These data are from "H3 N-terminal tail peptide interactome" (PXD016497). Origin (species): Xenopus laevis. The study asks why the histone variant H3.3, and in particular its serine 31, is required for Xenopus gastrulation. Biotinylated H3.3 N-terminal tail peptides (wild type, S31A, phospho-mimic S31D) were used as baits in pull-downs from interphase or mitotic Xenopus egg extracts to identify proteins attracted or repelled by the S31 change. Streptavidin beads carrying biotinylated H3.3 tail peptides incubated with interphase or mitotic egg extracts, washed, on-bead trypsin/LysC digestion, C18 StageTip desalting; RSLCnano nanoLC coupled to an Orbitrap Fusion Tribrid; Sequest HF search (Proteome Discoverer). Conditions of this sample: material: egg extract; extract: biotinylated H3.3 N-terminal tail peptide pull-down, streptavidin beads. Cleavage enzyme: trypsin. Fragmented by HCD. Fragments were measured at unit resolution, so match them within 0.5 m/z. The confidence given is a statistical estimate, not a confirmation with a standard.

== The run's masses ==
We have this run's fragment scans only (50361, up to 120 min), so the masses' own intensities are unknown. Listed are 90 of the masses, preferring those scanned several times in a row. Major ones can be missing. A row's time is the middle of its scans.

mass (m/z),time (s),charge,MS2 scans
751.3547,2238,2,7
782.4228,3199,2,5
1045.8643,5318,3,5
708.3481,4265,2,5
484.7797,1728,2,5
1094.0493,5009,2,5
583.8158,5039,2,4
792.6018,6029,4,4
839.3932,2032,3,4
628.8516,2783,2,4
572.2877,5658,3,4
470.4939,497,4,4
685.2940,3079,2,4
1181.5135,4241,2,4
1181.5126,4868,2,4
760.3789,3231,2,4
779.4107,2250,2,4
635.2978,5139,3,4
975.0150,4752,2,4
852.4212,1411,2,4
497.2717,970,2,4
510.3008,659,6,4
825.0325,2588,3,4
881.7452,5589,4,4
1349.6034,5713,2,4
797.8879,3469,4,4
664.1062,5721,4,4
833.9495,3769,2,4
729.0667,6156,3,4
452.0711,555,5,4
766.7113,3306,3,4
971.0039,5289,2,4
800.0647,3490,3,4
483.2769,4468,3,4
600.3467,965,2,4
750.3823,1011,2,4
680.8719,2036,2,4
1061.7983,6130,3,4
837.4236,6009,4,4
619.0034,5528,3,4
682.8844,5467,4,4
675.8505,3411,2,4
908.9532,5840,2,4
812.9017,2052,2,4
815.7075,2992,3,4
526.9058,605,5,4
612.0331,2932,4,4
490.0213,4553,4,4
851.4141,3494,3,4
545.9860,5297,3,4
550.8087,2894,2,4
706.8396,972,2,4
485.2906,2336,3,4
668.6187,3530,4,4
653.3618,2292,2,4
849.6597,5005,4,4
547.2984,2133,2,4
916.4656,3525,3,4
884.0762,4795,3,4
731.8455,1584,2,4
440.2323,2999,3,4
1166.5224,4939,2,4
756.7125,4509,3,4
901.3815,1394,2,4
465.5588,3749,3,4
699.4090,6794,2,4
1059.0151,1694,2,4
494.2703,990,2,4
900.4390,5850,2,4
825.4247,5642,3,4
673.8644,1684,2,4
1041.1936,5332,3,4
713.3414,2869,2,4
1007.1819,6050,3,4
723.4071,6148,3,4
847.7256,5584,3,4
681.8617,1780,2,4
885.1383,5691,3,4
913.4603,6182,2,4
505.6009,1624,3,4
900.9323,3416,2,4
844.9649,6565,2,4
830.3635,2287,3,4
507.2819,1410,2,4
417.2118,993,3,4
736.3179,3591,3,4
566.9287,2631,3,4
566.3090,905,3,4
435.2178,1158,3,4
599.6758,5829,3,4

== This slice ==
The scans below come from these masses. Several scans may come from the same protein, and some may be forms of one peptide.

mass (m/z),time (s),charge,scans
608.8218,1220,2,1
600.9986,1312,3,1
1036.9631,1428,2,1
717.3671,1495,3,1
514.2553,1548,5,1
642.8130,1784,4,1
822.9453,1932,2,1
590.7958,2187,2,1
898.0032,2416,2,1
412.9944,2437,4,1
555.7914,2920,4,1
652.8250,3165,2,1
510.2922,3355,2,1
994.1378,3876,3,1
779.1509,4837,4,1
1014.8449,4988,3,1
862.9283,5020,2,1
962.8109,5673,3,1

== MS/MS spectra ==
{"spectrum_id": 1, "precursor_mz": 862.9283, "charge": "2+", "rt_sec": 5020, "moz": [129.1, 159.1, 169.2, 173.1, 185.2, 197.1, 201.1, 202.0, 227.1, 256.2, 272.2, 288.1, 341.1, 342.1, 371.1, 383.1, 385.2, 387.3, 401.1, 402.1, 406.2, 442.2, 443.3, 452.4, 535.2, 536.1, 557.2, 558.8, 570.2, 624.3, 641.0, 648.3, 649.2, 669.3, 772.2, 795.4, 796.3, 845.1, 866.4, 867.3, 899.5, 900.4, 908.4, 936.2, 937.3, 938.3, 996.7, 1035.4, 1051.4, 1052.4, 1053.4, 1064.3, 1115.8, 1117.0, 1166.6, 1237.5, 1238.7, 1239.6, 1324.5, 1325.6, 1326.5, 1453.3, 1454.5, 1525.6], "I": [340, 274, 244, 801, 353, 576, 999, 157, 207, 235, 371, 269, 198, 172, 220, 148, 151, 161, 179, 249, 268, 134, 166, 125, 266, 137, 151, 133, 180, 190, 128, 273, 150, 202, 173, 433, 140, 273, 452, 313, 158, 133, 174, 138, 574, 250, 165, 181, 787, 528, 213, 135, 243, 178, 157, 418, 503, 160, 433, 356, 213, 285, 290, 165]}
Peak annotations:
mz,ion
201.1,b2
173.1,a2
1051.4,y10
937.3,y9
1052.4,y10 isotope
866.4,y8
795.4,y7
1324.5,y12
1237.5,y11
272.2,b3
1325.6,y12 isotope
867.3,y8 isotope
159.1,Imm-W
648.3,y6
406.2,y4
535.2,y5
938.3,y9 isotope
401.1,b4
649.2,y6 isotope
383.1,b4-H2O
796.3,y7 isotope
Match: SLAESWNAAFLESTAK - very high, 99%

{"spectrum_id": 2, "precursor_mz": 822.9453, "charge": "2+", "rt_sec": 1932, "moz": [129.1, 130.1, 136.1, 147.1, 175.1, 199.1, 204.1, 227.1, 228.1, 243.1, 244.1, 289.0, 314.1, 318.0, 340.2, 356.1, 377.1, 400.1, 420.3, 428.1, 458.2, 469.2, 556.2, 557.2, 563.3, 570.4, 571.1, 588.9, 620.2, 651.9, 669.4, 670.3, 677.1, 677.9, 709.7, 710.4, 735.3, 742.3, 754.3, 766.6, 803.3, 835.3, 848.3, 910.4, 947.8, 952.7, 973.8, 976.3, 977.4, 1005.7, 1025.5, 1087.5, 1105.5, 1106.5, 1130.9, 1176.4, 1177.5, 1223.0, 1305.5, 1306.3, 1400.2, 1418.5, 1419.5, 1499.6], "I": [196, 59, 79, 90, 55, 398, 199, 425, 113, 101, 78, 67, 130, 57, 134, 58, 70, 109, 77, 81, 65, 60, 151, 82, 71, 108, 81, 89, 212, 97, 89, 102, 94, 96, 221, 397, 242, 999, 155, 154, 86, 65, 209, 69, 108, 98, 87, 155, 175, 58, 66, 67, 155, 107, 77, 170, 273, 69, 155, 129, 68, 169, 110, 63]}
Peak annotations:
mz,ion
227.1,b2
199.1,a2
735.3,y8
620.2,y7
848.3,y9
204.1,y2
129.1,y1-H2O
1176.4,y12
976.3,y10
1105.5,y11
1305.5,y13
766.6,y15++
340.2,b3
314.1,y3-H2O
570.4,b11++
1106.5,y11 isotope
147.1,y1
588.9,y12++
669.4,b6
563.3,y6
910.4,b8
1087.5,y11-H2O
1025.5,b9
469.2,b4
Match: IILEAEKIDGGSSQGK - very high, 99%

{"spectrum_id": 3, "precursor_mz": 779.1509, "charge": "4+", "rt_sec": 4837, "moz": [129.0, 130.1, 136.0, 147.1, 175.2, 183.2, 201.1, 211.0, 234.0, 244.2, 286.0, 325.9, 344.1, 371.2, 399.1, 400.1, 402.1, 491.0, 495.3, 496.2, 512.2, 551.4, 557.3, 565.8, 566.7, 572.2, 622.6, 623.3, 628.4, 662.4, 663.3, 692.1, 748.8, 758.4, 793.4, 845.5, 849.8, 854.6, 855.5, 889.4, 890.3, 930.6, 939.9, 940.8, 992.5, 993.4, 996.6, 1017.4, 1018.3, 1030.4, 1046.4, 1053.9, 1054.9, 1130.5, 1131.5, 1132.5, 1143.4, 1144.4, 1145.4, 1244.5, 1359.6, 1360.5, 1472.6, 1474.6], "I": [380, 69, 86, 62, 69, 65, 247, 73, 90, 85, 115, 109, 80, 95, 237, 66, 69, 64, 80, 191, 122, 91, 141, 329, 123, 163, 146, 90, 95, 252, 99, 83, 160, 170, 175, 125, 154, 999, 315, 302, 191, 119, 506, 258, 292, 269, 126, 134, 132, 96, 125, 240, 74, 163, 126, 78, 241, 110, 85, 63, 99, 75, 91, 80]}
Peak annotations:
mz,ion
565.8,b9++
889.4,b7
992.5,y18++
662.4,b5
1143.4,y10
890.3,b7 isotope
793.4,y14++
758.4,b6-H2O
1130.5,b9
572.2,y10++
849.8,y15++
622.6,y11++
1017.4,b8
1046.4,y9
1144.4,y10 isotope
663.3,b5 isotope
1359.6,y12
1472.6,y13
234.0,a2
495.3,y8++
1360.5,y12 isotope
175.2,y1
402.1,y3
1244.5,y11
Match: NFDRENIKIPGMLIIDTPGHESFSNLR - very high, 99%

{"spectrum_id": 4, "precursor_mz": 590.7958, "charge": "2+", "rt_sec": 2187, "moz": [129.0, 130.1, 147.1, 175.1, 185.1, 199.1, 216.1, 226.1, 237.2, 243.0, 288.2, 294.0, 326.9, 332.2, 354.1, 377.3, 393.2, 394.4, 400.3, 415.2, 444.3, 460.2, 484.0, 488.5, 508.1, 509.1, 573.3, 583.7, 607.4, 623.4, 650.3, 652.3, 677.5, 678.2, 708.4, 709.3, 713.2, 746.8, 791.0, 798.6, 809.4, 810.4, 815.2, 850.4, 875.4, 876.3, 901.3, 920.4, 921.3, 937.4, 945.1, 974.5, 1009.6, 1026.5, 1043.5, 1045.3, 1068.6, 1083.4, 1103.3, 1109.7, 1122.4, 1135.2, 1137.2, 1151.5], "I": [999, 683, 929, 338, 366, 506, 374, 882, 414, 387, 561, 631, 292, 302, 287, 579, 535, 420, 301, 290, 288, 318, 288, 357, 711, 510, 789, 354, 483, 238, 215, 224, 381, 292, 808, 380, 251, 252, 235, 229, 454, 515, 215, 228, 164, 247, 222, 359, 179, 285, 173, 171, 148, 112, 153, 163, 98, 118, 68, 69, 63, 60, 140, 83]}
Peak annotations:
mz,ion
129.0,y1-H2O
147.1,y1
226.1,b2-H2O
708.4,y6
508.1,y4
294.0,y2
393.2,y3
607.4,y5
809.4,y7
709.3,y6 isotope
216.1,a2
354.1,b3-H2O
937.4,y8
Match: ENQTTVDVFK - very high, 99%

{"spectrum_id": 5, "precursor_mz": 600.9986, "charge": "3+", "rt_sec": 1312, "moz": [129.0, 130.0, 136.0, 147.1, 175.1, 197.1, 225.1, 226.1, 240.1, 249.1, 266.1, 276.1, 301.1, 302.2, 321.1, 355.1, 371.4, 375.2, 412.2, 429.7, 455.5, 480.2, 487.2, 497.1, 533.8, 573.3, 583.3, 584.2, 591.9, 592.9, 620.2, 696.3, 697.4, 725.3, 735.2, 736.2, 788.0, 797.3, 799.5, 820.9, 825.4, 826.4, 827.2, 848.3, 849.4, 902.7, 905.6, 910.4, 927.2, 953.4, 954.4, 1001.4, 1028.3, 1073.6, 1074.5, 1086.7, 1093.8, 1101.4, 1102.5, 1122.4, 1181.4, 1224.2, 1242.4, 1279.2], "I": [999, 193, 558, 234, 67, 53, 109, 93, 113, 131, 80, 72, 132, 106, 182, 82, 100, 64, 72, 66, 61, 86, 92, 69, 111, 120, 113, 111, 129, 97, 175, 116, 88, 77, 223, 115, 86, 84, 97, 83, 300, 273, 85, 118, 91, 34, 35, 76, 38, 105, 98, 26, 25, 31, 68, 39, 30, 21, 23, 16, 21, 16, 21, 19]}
Against scan 2, the neutral mass is about 156.10 Da heavier. Shared peaks include that scan's y1, y7, y8 and y9. Moved by the same mass: scan 2's b6 to 825.4 (b7 here).
Peak annotations:
mz,ion
129.0,y1-H2O or a1
136.0,b2++
825.4,b7
147.1,y1
735.2,y8
620.2,y7
249.1,b4++
848.3,y9
696.3,b6
736.2,y8 isotope
533.8,b9++
953.4,b8
799.5,b15++
355.1,a3
Match: RIILEAEKIDGGSSQGK - very high, 99%

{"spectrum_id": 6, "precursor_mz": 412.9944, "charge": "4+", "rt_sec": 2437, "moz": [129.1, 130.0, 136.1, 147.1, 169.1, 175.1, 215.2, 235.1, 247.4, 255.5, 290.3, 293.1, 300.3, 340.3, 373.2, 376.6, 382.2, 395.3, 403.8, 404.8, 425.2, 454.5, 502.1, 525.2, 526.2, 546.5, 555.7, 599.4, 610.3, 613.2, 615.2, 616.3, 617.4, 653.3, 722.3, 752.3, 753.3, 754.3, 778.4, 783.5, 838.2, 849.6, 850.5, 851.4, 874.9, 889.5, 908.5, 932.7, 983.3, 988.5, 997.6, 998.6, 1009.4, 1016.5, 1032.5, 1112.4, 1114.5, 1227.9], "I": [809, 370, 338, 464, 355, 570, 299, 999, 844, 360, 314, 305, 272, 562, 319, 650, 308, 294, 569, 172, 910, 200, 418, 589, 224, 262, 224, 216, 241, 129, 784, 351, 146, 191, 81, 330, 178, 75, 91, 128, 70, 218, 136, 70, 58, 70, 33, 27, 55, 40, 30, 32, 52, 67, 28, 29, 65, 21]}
Peak annotations:
mz,ion
425.2,b4 or y7++
129.1,b2++
615.2,y5
376.6,y6++
175.1,y1
502.1,y4
616.3,y5 isotope
752.3,y6
373.2,y3
849.6,y7
653.3,b6
753.3,y6 isotope
850.5,y7 isotope
613.2,y10++
1016.5,b9-H2O
Match: KKPAIDFPHIEVVR - very high, 99%

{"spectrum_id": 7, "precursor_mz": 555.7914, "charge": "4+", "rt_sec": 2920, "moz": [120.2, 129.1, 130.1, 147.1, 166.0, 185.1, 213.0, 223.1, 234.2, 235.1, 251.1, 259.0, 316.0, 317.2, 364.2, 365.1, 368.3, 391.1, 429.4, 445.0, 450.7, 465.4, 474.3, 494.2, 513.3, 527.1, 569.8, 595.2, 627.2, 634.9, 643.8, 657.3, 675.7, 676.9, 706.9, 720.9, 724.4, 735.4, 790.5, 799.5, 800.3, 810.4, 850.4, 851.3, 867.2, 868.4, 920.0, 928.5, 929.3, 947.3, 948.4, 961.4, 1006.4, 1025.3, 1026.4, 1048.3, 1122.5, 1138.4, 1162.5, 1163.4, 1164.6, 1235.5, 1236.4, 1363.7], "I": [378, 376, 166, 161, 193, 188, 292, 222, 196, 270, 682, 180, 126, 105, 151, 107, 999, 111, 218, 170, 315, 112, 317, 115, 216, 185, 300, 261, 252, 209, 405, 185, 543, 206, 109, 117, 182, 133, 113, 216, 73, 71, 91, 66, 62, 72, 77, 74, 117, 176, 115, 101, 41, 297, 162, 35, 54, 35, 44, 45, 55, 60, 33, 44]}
Peak annotations:
mz,ion
368.3,y6++
251.1,b2
120.2,Imm-F
129.1,y1-H2O
474.3,y8++
223.1,a2
429.4,b8++
799.5,y14++
947.3,y8
147.1,y1
364.2,b3
735.4,y6
929.3,y17++ or y8-H2O
948.4,y8 isotope
790.5,y14-H2O++
850.4,y7
920.0,y17-H2O++
1163.4,y10
1363.7,y12
Match: LHLGTTPHSLSEPDFRDLGK - very high, 99%

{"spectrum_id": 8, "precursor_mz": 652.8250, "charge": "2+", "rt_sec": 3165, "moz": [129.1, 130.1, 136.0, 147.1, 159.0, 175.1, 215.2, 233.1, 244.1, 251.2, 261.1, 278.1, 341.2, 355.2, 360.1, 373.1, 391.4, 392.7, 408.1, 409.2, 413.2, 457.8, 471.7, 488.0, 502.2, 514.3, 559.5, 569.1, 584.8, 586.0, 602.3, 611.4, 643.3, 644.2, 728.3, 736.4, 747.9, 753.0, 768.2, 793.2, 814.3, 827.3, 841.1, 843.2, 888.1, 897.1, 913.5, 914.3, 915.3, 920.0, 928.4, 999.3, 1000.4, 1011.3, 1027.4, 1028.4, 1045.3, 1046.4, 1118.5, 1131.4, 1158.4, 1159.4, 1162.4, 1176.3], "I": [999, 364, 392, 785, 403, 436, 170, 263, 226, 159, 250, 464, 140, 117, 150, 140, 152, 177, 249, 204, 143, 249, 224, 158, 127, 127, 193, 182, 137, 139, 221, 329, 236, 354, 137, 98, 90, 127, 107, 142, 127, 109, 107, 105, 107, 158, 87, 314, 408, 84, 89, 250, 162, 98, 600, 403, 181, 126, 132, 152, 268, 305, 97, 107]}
Peak annotations:
mz,ion
129.1,y1-H2O
147.1,y1
1027.4,b9
278.1,y2
1028.4,b9 isotope
914.3,b8
1158.4,b10
373.1,b3 or y3-H2O
1046.4,y9
843.2,b7
Match: EENIVEEAIMK - moderate, 70%; else WWNVLPTNM[Oxidation]K - very low, 5%
More than one sequence is compatible with the scan.

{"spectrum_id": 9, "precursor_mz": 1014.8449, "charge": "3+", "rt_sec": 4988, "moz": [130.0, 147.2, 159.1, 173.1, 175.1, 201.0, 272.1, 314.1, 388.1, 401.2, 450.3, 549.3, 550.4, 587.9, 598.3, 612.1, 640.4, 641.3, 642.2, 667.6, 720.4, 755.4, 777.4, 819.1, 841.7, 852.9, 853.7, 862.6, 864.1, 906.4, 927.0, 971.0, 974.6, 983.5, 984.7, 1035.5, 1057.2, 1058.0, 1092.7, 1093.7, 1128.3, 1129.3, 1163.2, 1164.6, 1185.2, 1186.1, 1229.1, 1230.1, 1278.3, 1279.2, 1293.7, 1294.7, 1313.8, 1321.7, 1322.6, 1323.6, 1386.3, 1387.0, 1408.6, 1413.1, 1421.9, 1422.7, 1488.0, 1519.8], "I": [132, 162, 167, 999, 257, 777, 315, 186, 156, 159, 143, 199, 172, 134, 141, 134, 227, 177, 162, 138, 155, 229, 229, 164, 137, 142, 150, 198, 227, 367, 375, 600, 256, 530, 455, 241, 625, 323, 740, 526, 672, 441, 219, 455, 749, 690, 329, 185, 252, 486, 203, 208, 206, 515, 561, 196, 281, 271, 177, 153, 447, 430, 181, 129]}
Relative to scan 1, this peptide measures about 1317.67 Da heavier. Shared peaks include that scan's b2, b3 and b4.
Peak annotations:
mz,ion
173.1,a2
201.0,b2
1185.2,y21++
1092.7,y19++
1128.3,y20++
1057.2,y18++
983.5,y17++
1321.7,y23++
1421.9,y25++
927.0,y16++
272.1,b3
1386.3,y24++
175.1,y1
974.6,y17-H2O++
1278.3,y22++
549.3,y4
862.6,y15++
159.1,Imm-W
819.1,y14++
401.2,b4
853.7,b16++ or y15-H2O++
450.3,y3
Match: SLAESWNAAFLESTAKENQTTVDVFKR - very high, 99%

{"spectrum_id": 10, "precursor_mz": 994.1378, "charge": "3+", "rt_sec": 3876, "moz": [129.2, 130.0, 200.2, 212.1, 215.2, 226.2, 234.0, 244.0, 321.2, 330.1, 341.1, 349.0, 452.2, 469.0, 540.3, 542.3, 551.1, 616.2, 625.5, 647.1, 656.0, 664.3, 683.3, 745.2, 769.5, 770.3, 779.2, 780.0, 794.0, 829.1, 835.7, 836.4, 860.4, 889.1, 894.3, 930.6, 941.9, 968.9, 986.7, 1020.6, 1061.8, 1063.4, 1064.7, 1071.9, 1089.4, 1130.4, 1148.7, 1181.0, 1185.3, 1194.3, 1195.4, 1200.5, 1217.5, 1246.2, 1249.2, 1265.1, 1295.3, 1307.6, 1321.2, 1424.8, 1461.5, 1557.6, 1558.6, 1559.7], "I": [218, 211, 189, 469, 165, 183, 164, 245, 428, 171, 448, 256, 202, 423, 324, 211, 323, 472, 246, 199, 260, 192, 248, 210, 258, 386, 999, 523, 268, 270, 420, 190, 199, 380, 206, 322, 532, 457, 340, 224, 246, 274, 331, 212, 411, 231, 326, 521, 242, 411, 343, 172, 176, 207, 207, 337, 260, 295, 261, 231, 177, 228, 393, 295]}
Peak annotations:
mz,ion
779.2,y14++
616.2,y6
321.2,y3
835.7,y15++
1089.4,y10
1061.8,b19++ or y19-H2O++
1557.6,y14
542.3,b10++
745.2,y7
1217.5,y11
1200.5,y11-NH3
215.2,a2
234.0,y2
Match: LEGDDVNPENQVIPNEQTENEPVVSSK - high, 90%

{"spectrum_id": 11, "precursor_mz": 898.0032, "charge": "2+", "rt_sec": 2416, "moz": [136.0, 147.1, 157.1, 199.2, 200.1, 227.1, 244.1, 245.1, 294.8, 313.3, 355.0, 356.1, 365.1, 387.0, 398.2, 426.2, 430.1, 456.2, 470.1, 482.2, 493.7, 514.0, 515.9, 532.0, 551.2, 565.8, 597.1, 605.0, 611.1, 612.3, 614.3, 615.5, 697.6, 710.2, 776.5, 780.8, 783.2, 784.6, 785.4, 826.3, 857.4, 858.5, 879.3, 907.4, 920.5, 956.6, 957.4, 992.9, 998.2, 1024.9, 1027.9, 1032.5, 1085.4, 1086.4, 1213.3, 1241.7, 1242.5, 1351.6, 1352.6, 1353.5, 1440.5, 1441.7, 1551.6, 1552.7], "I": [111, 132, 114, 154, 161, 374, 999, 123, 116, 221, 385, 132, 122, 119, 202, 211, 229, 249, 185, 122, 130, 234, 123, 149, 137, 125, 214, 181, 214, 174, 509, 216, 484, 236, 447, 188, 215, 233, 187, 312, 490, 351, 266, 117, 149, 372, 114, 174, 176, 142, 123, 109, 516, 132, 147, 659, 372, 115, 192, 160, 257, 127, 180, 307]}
Peak annotations:
mz,ion
244.1,y2
1241.7,y12
1085.4,y10
857.4,y8
776.5,b15++
355.0,b3
227.1,b2
956.6,y9
1242.5,y12 isotope
1440.5,y14
710.2,b7
430.1,y4
611.1,b6
426.2,b4
398.2,a4
1352.6,y13-NH3
1551.6,b15
1353.5,y13-NH3 isotope
199.2,a2
920.5,b9-H2O
356.1,b3 isotope
1086.4,y10 isotope
147.1,y1
1351.6,y13-H2O
Match: LLQAQGVEVPSKDSVPK - very high, 99%

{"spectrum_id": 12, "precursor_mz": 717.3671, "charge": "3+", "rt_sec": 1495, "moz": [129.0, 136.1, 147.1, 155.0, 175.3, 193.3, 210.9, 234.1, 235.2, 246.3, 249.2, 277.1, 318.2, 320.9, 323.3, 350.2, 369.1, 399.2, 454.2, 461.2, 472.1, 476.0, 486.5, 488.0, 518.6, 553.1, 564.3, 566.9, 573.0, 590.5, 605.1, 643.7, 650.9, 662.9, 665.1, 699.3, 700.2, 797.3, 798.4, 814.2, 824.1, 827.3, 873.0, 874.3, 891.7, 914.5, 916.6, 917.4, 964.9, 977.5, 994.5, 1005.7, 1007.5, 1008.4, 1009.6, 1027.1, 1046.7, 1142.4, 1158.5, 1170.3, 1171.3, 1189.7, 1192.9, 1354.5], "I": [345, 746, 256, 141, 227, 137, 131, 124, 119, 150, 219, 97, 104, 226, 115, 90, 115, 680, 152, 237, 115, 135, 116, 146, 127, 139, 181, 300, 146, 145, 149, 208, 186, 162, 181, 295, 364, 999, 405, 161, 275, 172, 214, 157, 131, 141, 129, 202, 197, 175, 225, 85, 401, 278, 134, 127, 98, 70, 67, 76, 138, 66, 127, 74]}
Peak annotations:
mz,ion
797.3,y7
136.1,Imm-Y
399.2,y7++
798.4,y7 isotope
1007.5,y9
700.2,y6
129.0,y1-H2O
1008.4,y9 isotope
147.1,y1
873.0,y16++
964.9,y18++
246.3,y2
916.6,y17++
318.2,b3
1142.4,b11
Match: YGPSVGQHMGKPLPPDNQVK selected as M+1 - very high, 99%

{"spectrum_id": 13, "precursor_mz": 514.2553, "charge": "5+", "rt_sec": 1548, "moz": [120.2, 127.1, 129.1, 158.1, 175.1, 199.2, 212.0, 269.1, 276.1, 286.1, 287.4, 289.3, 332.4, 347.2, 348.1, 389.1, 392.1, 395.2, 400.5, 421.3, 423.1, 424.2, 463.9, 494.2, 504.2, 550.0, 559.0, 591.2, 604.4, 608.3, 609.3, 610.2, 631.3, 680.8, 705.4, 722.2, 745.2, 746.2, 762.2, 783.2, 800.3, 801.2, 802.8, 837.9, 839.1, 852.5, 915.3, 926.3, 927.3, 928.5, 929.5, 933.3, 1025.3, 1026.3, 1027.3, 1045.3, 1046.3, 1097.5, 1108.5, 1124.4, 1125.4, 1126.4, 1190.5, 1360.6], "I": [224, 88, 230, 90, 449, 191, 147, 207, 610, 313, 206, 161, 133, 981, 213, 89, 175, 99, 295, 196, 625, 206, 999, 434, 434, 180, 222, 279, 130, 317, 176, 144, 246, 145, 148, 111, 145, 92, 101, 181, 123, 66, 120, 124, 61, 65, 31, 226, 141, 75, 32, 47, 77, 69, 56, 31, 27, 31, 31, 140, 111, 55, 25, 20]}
Peak annotations:
mz,ion
463.9,b8++
347.2,y3
423.1,b3
276.1,y2
175.1,y1
494.2,y4
608.3,y5
286.1,b2
631.3,b11++
926.3,b8
120.2,Imm-F
559.0,b15+++
269.1,b2-NH3
424.2,b3 isotope
421.3,b11+++
289.3,b5++
705.4,y6-NH3
212.0,b3++
745.2,b13++
680.8,b12++
927.3,b8 isotope
1124.4,b10
604.4,y11++
837.9,b15++
802.8,b14++
1125.4,b10 isotope
722.2,y6 or y13++
395.2,a3
158.1,y1-NH3
1025.3,b9
1190.5,y11-NH3
1360.6,b12
Match: ERHPGSFDVVHVKDANGNNFATR - very high, 99%

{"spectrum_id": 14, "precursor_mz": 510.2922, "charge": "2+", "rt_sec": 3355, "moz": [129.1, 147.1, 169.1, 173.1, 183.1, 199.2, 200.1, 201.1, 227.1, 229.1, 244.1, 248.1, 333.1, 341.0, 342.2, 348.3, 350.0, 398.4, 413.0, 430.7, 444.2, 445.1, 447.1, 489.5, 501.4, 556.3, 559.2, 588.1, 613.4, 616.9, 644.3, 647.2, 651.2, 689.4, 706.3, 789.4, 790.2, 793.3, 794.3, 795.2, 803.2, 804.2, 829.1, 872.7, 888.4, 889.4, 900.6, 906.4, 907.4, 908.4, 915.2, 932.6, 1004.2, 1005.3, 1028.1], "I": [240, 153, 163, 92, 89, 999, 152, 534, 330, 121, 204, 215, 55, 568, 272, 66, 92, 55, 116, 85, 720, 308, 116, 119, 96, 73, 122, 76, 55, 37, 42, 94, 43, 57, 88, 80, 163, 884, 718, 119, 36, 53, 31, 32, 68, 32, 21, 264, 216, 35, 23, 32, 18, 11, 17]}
Peak annotations:
mz,ion
199.2,a2
793.3,y7
444.2,y4
227.1,b2
906.4,y8
129.1,y1-H2O
248.1,y2
147.1,y1
559.2,y5
501.4,p-H2O++
706.3,y6
888.4,y8-H2O
Match: ILSFDPVTK - very high, 99%

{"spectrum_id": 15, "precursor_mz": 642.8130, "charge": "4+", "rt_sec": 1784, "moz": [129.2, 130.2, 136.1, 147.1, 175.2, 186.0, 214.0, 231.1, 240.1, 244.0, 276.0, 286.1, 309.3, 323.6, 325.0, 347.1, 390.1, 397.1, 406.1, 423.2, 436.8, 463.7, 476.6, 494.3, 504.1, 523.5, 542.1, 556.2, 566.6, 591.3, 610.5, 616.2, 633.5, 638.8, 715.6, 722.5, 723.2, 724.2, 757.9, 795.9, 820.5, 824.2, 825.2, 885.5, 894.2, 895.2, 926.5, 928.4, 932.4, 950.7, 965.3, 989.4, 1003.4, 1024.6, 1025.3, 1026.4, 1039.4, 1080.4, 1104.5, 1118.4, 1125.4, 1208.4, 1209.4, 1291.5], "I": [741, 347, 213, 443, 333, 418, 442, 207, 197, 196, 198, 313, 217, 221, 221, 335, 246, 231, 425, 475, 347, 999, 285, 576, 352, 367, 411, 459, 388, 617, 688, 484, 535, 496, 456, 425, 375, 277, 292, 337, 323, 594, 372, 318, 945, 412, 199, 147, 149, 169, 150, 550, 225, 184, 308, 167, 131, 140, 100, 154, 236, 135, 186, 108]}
Relative to scan 13, the neutral mass is about 0.98 Da heavier. The peaks in common include scan 13's b2, b3, b8, b8++, y1, y2, y3 and y4.
Peak annotations:
mz,ion
463.7,b8++
894.2,y8
494.3,y4
423.2,b3
406.1,b7++ or b3-NH3
722.5,y6
895.2,y8 isotope
723.2,y13++
436.8,y12+++
347.1,y3
175.2,y1
286.1,b2
1025.3,b9 or y19++
390.1,y7++
926.5,b8
276.0,y2
965.3,y9
1080.4,y10
1208.4,y11
Match: ERHPGSFDVVHVKDAN[Deamidated]GNNFATR - moderate, 80%; else ERHPGSFDVVHVKDANGNN[Deamidated]FATR - very low, 10%; else ERHPGSFDVVHVKDANGN[Deamidated]NFATR - very low, 5%
The fragments leave the site open.

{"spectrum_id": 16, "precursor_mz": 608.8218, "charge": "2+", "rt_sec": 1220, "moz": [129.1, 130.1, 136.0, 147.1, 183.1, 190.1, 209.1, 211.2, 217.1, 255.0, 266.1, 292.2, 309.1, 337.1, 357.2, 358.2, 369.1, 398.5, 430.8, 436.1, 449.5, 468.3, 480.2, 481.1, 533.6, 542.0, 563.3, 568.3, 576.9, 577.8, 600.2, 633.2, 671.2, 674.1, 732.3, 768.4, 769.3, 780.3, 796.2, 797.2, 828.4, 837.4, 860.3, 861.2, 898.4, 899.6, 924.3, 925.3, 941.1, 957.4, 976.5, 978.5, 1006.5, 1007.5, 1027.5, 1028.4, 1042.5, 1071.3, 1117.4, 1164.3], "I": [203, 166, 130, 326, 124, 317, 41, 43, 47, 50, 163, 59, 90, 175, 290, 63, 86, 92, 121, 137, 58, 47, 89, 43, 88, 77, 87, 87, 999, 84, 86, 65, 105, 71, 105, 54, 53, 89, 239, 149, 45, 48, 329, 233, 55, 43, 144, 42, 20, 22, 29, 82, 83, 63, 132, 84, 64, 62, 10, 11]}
Peak annotations:
mz,ion
860.3,b7
147.1,y1
190.1,b1
357.2,y3
861.2,b7 isotope
129.1,y1-H2O
1027.5,y9
430.8,b7++
732.3,b6
1028.4,y9 isotope
633.2,b5
1042.5,a9
358.2,y3 isotope
898.4,y8
468.3,y4-NH3
957.4,b8
Match: [Acetyl]-M[Oxidation]EASRVQPIK - very high, 99%

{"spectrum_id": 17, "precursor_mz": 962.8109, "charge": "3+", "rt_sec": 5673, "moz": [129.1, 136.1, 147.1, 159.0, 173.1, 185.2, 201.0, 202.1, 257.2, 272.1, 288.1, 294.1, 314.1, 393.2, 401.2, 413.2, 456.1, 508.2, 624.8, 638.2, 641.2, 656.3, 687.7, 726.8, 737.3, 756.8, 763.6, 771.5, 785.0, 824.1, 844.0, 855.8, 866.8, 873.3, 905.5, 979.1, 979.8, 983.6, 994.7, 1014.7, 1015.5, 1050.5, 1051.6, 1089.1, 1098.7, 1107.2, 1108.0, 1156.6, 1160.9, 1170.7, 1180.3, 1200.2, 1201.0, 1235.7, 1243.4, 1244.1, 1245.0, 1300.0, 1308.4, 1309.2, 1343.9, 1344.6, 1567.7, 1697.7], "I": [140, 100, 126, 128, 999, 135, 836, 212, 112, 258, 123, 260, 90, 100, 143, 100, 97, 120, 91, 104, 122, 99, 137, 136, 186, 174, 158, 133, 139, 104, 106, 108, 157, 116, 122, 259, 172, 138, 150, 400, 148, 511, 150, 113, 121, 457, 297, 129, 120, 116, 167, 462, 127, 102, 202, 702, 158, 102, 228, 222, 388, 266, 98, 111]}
Against scan 9, this peptide measures about 156.10 Da lighter. Shared peaks include scan 9's b2, b3 and b4. Shifted by that mass, divided by the ion's charge: that scan's y3 to 294.1 (y2 here), y4 to 393.2 (y3 here), y17++ to 905.5 (y16++ here), y18++ to 979.1 (y17++ here), y19++ to 1014.7 (y18++ here).
Peak annotations:
mz,ion
173.1,a2
201.0,b2
1244.1,y22++
1050.5,y19++
1200.2,y21++
1107.2,y20++
1014.7,y18++
1343.9,y24++
294.1,y2
979.1,y17++
272.1,b3
1308.4,y11 or y23++
1180.3,y10
401.2,b4
129.1,y1-H2O
159.0,Imm-W
147.1,y1
905.5,y16++
508.2,y4
393.2,y3
656.3,b6-H2O
1567.7,y14
Match: SLAESWNAAFLESTAKENQTTVDVFK - very high, 99%

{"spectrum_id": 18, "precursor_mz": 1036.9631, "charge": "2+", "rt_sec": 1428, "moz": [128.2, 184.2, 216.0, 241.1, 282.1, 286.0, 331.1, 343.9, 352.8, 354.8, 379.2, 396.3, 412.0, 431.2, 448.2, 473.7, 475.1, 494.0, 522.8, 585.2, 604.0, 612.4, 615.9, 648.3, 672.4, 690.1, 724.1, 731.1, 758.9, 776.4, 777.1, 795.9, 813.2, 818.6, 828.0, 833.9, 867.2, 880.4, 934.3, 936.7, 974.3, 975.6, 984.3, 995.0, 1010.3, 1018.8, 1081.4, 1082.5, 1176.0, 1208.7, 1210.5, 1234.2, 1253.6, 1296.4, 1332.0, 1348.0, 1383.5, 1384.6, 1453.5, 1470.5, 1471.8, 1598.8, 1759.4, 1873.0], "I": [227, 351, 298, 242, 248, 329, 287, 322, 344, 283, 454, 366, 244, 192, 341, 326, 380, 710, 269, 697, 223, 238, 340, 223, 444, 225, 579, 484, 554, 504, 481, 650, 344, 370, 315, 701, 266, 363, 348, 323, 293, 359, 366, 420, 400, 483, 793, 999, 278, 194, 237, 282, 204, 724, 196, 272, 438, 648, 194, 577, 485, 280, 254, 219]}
Peak annotations:
mz,ion
1081.4,y11
1296.4,y13
1470.5,y15
777.1,b10
1383.5,y14
475.1,b6
448.2,y4
974.3,b12-H2O
1234.2,b15-NH3
1598.8,y17
690.1,b9
648.3,y6
1453.5,y15-NH3
431.2,y4-NH3
Match: SGSGGEGASSSQSDGSSSITSLK - high, 90%

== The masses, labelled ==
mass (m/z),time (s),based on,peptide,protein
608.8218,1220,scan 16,[Acetyl]-M[Oxidation]EASRVQPIK,rps28.L
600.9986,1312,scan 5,RIILEAEKIDGGSSQGK,rheb.L
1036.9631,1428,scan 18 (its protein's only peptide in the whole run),SGSGGEGASSSQSDGSSSITSLK,ldlrap1-a (rests on one peptide)
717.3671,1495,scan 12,YGPSVGQHMGKPLPPDNQVK selected as M+1,nqo1.L
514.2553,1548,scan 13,ERHPGSFDVVHVKDANGNNFATR,rps4
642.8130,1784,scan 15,ERHPGSFDVVHVKDAN[Deamidated]GNNFATR (site uncertain),rps4
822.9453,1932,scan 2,IILEAEKIDGGSSQGK,rheb.L
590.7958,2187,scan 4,ENQTTVDVFK,rheb.L
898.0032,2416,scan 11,LLQAQGVEVPSKDSVPK,Eukaryotic translation initiation factor 5B (A0A8J1MFI4)
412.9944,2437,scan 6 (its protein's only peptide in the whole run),KKPAIDFPHIEVVR,rbbp8 (rests on one peptide)
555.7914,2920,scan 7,LHLGTTPHSLSEPDFRDLGK,vps4b.L
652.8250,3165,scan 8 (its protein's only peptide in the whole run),EENIVEEAIMK (uncertain),"asb2.L, if the peptide is right (rests on one peptide)"
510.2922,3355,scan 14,ILSFDPVTK,coil
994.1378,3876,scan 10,LEGDDVNPENQVIPNEQTENEPVVSSK,usp9x.L
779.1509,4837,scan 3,NFDRENIKIPGMLIIDTPGHESFSNLR,Eukaryotic translation initiation factor 5B (A0A8J1MFI4)
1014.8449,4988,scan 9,SLAESWNAAFLESTAKENQTTVDVFKR,rheb.L
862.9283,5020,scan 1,SLAESWNAAFLESTAK,rheb.L
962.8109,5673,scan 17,SLAESWNAAFLESTAKENQTTVDVFK,rheb.L

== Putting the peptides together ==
- Scans 1, 2, 4, 5, 9 and 17: 6 peptides of GTP-binding protein Rheb (rheb.L, Q7ZYE5). These scans cover residues 136-178 of its 184 residues.
- Scans 3 and 11: 2 peptides of Eukaryotic translation initiation factor 5B (LOC108709719, A0A8J1MFI4). These scans cover residues 409-425 and 682-708 of its 1215 residues.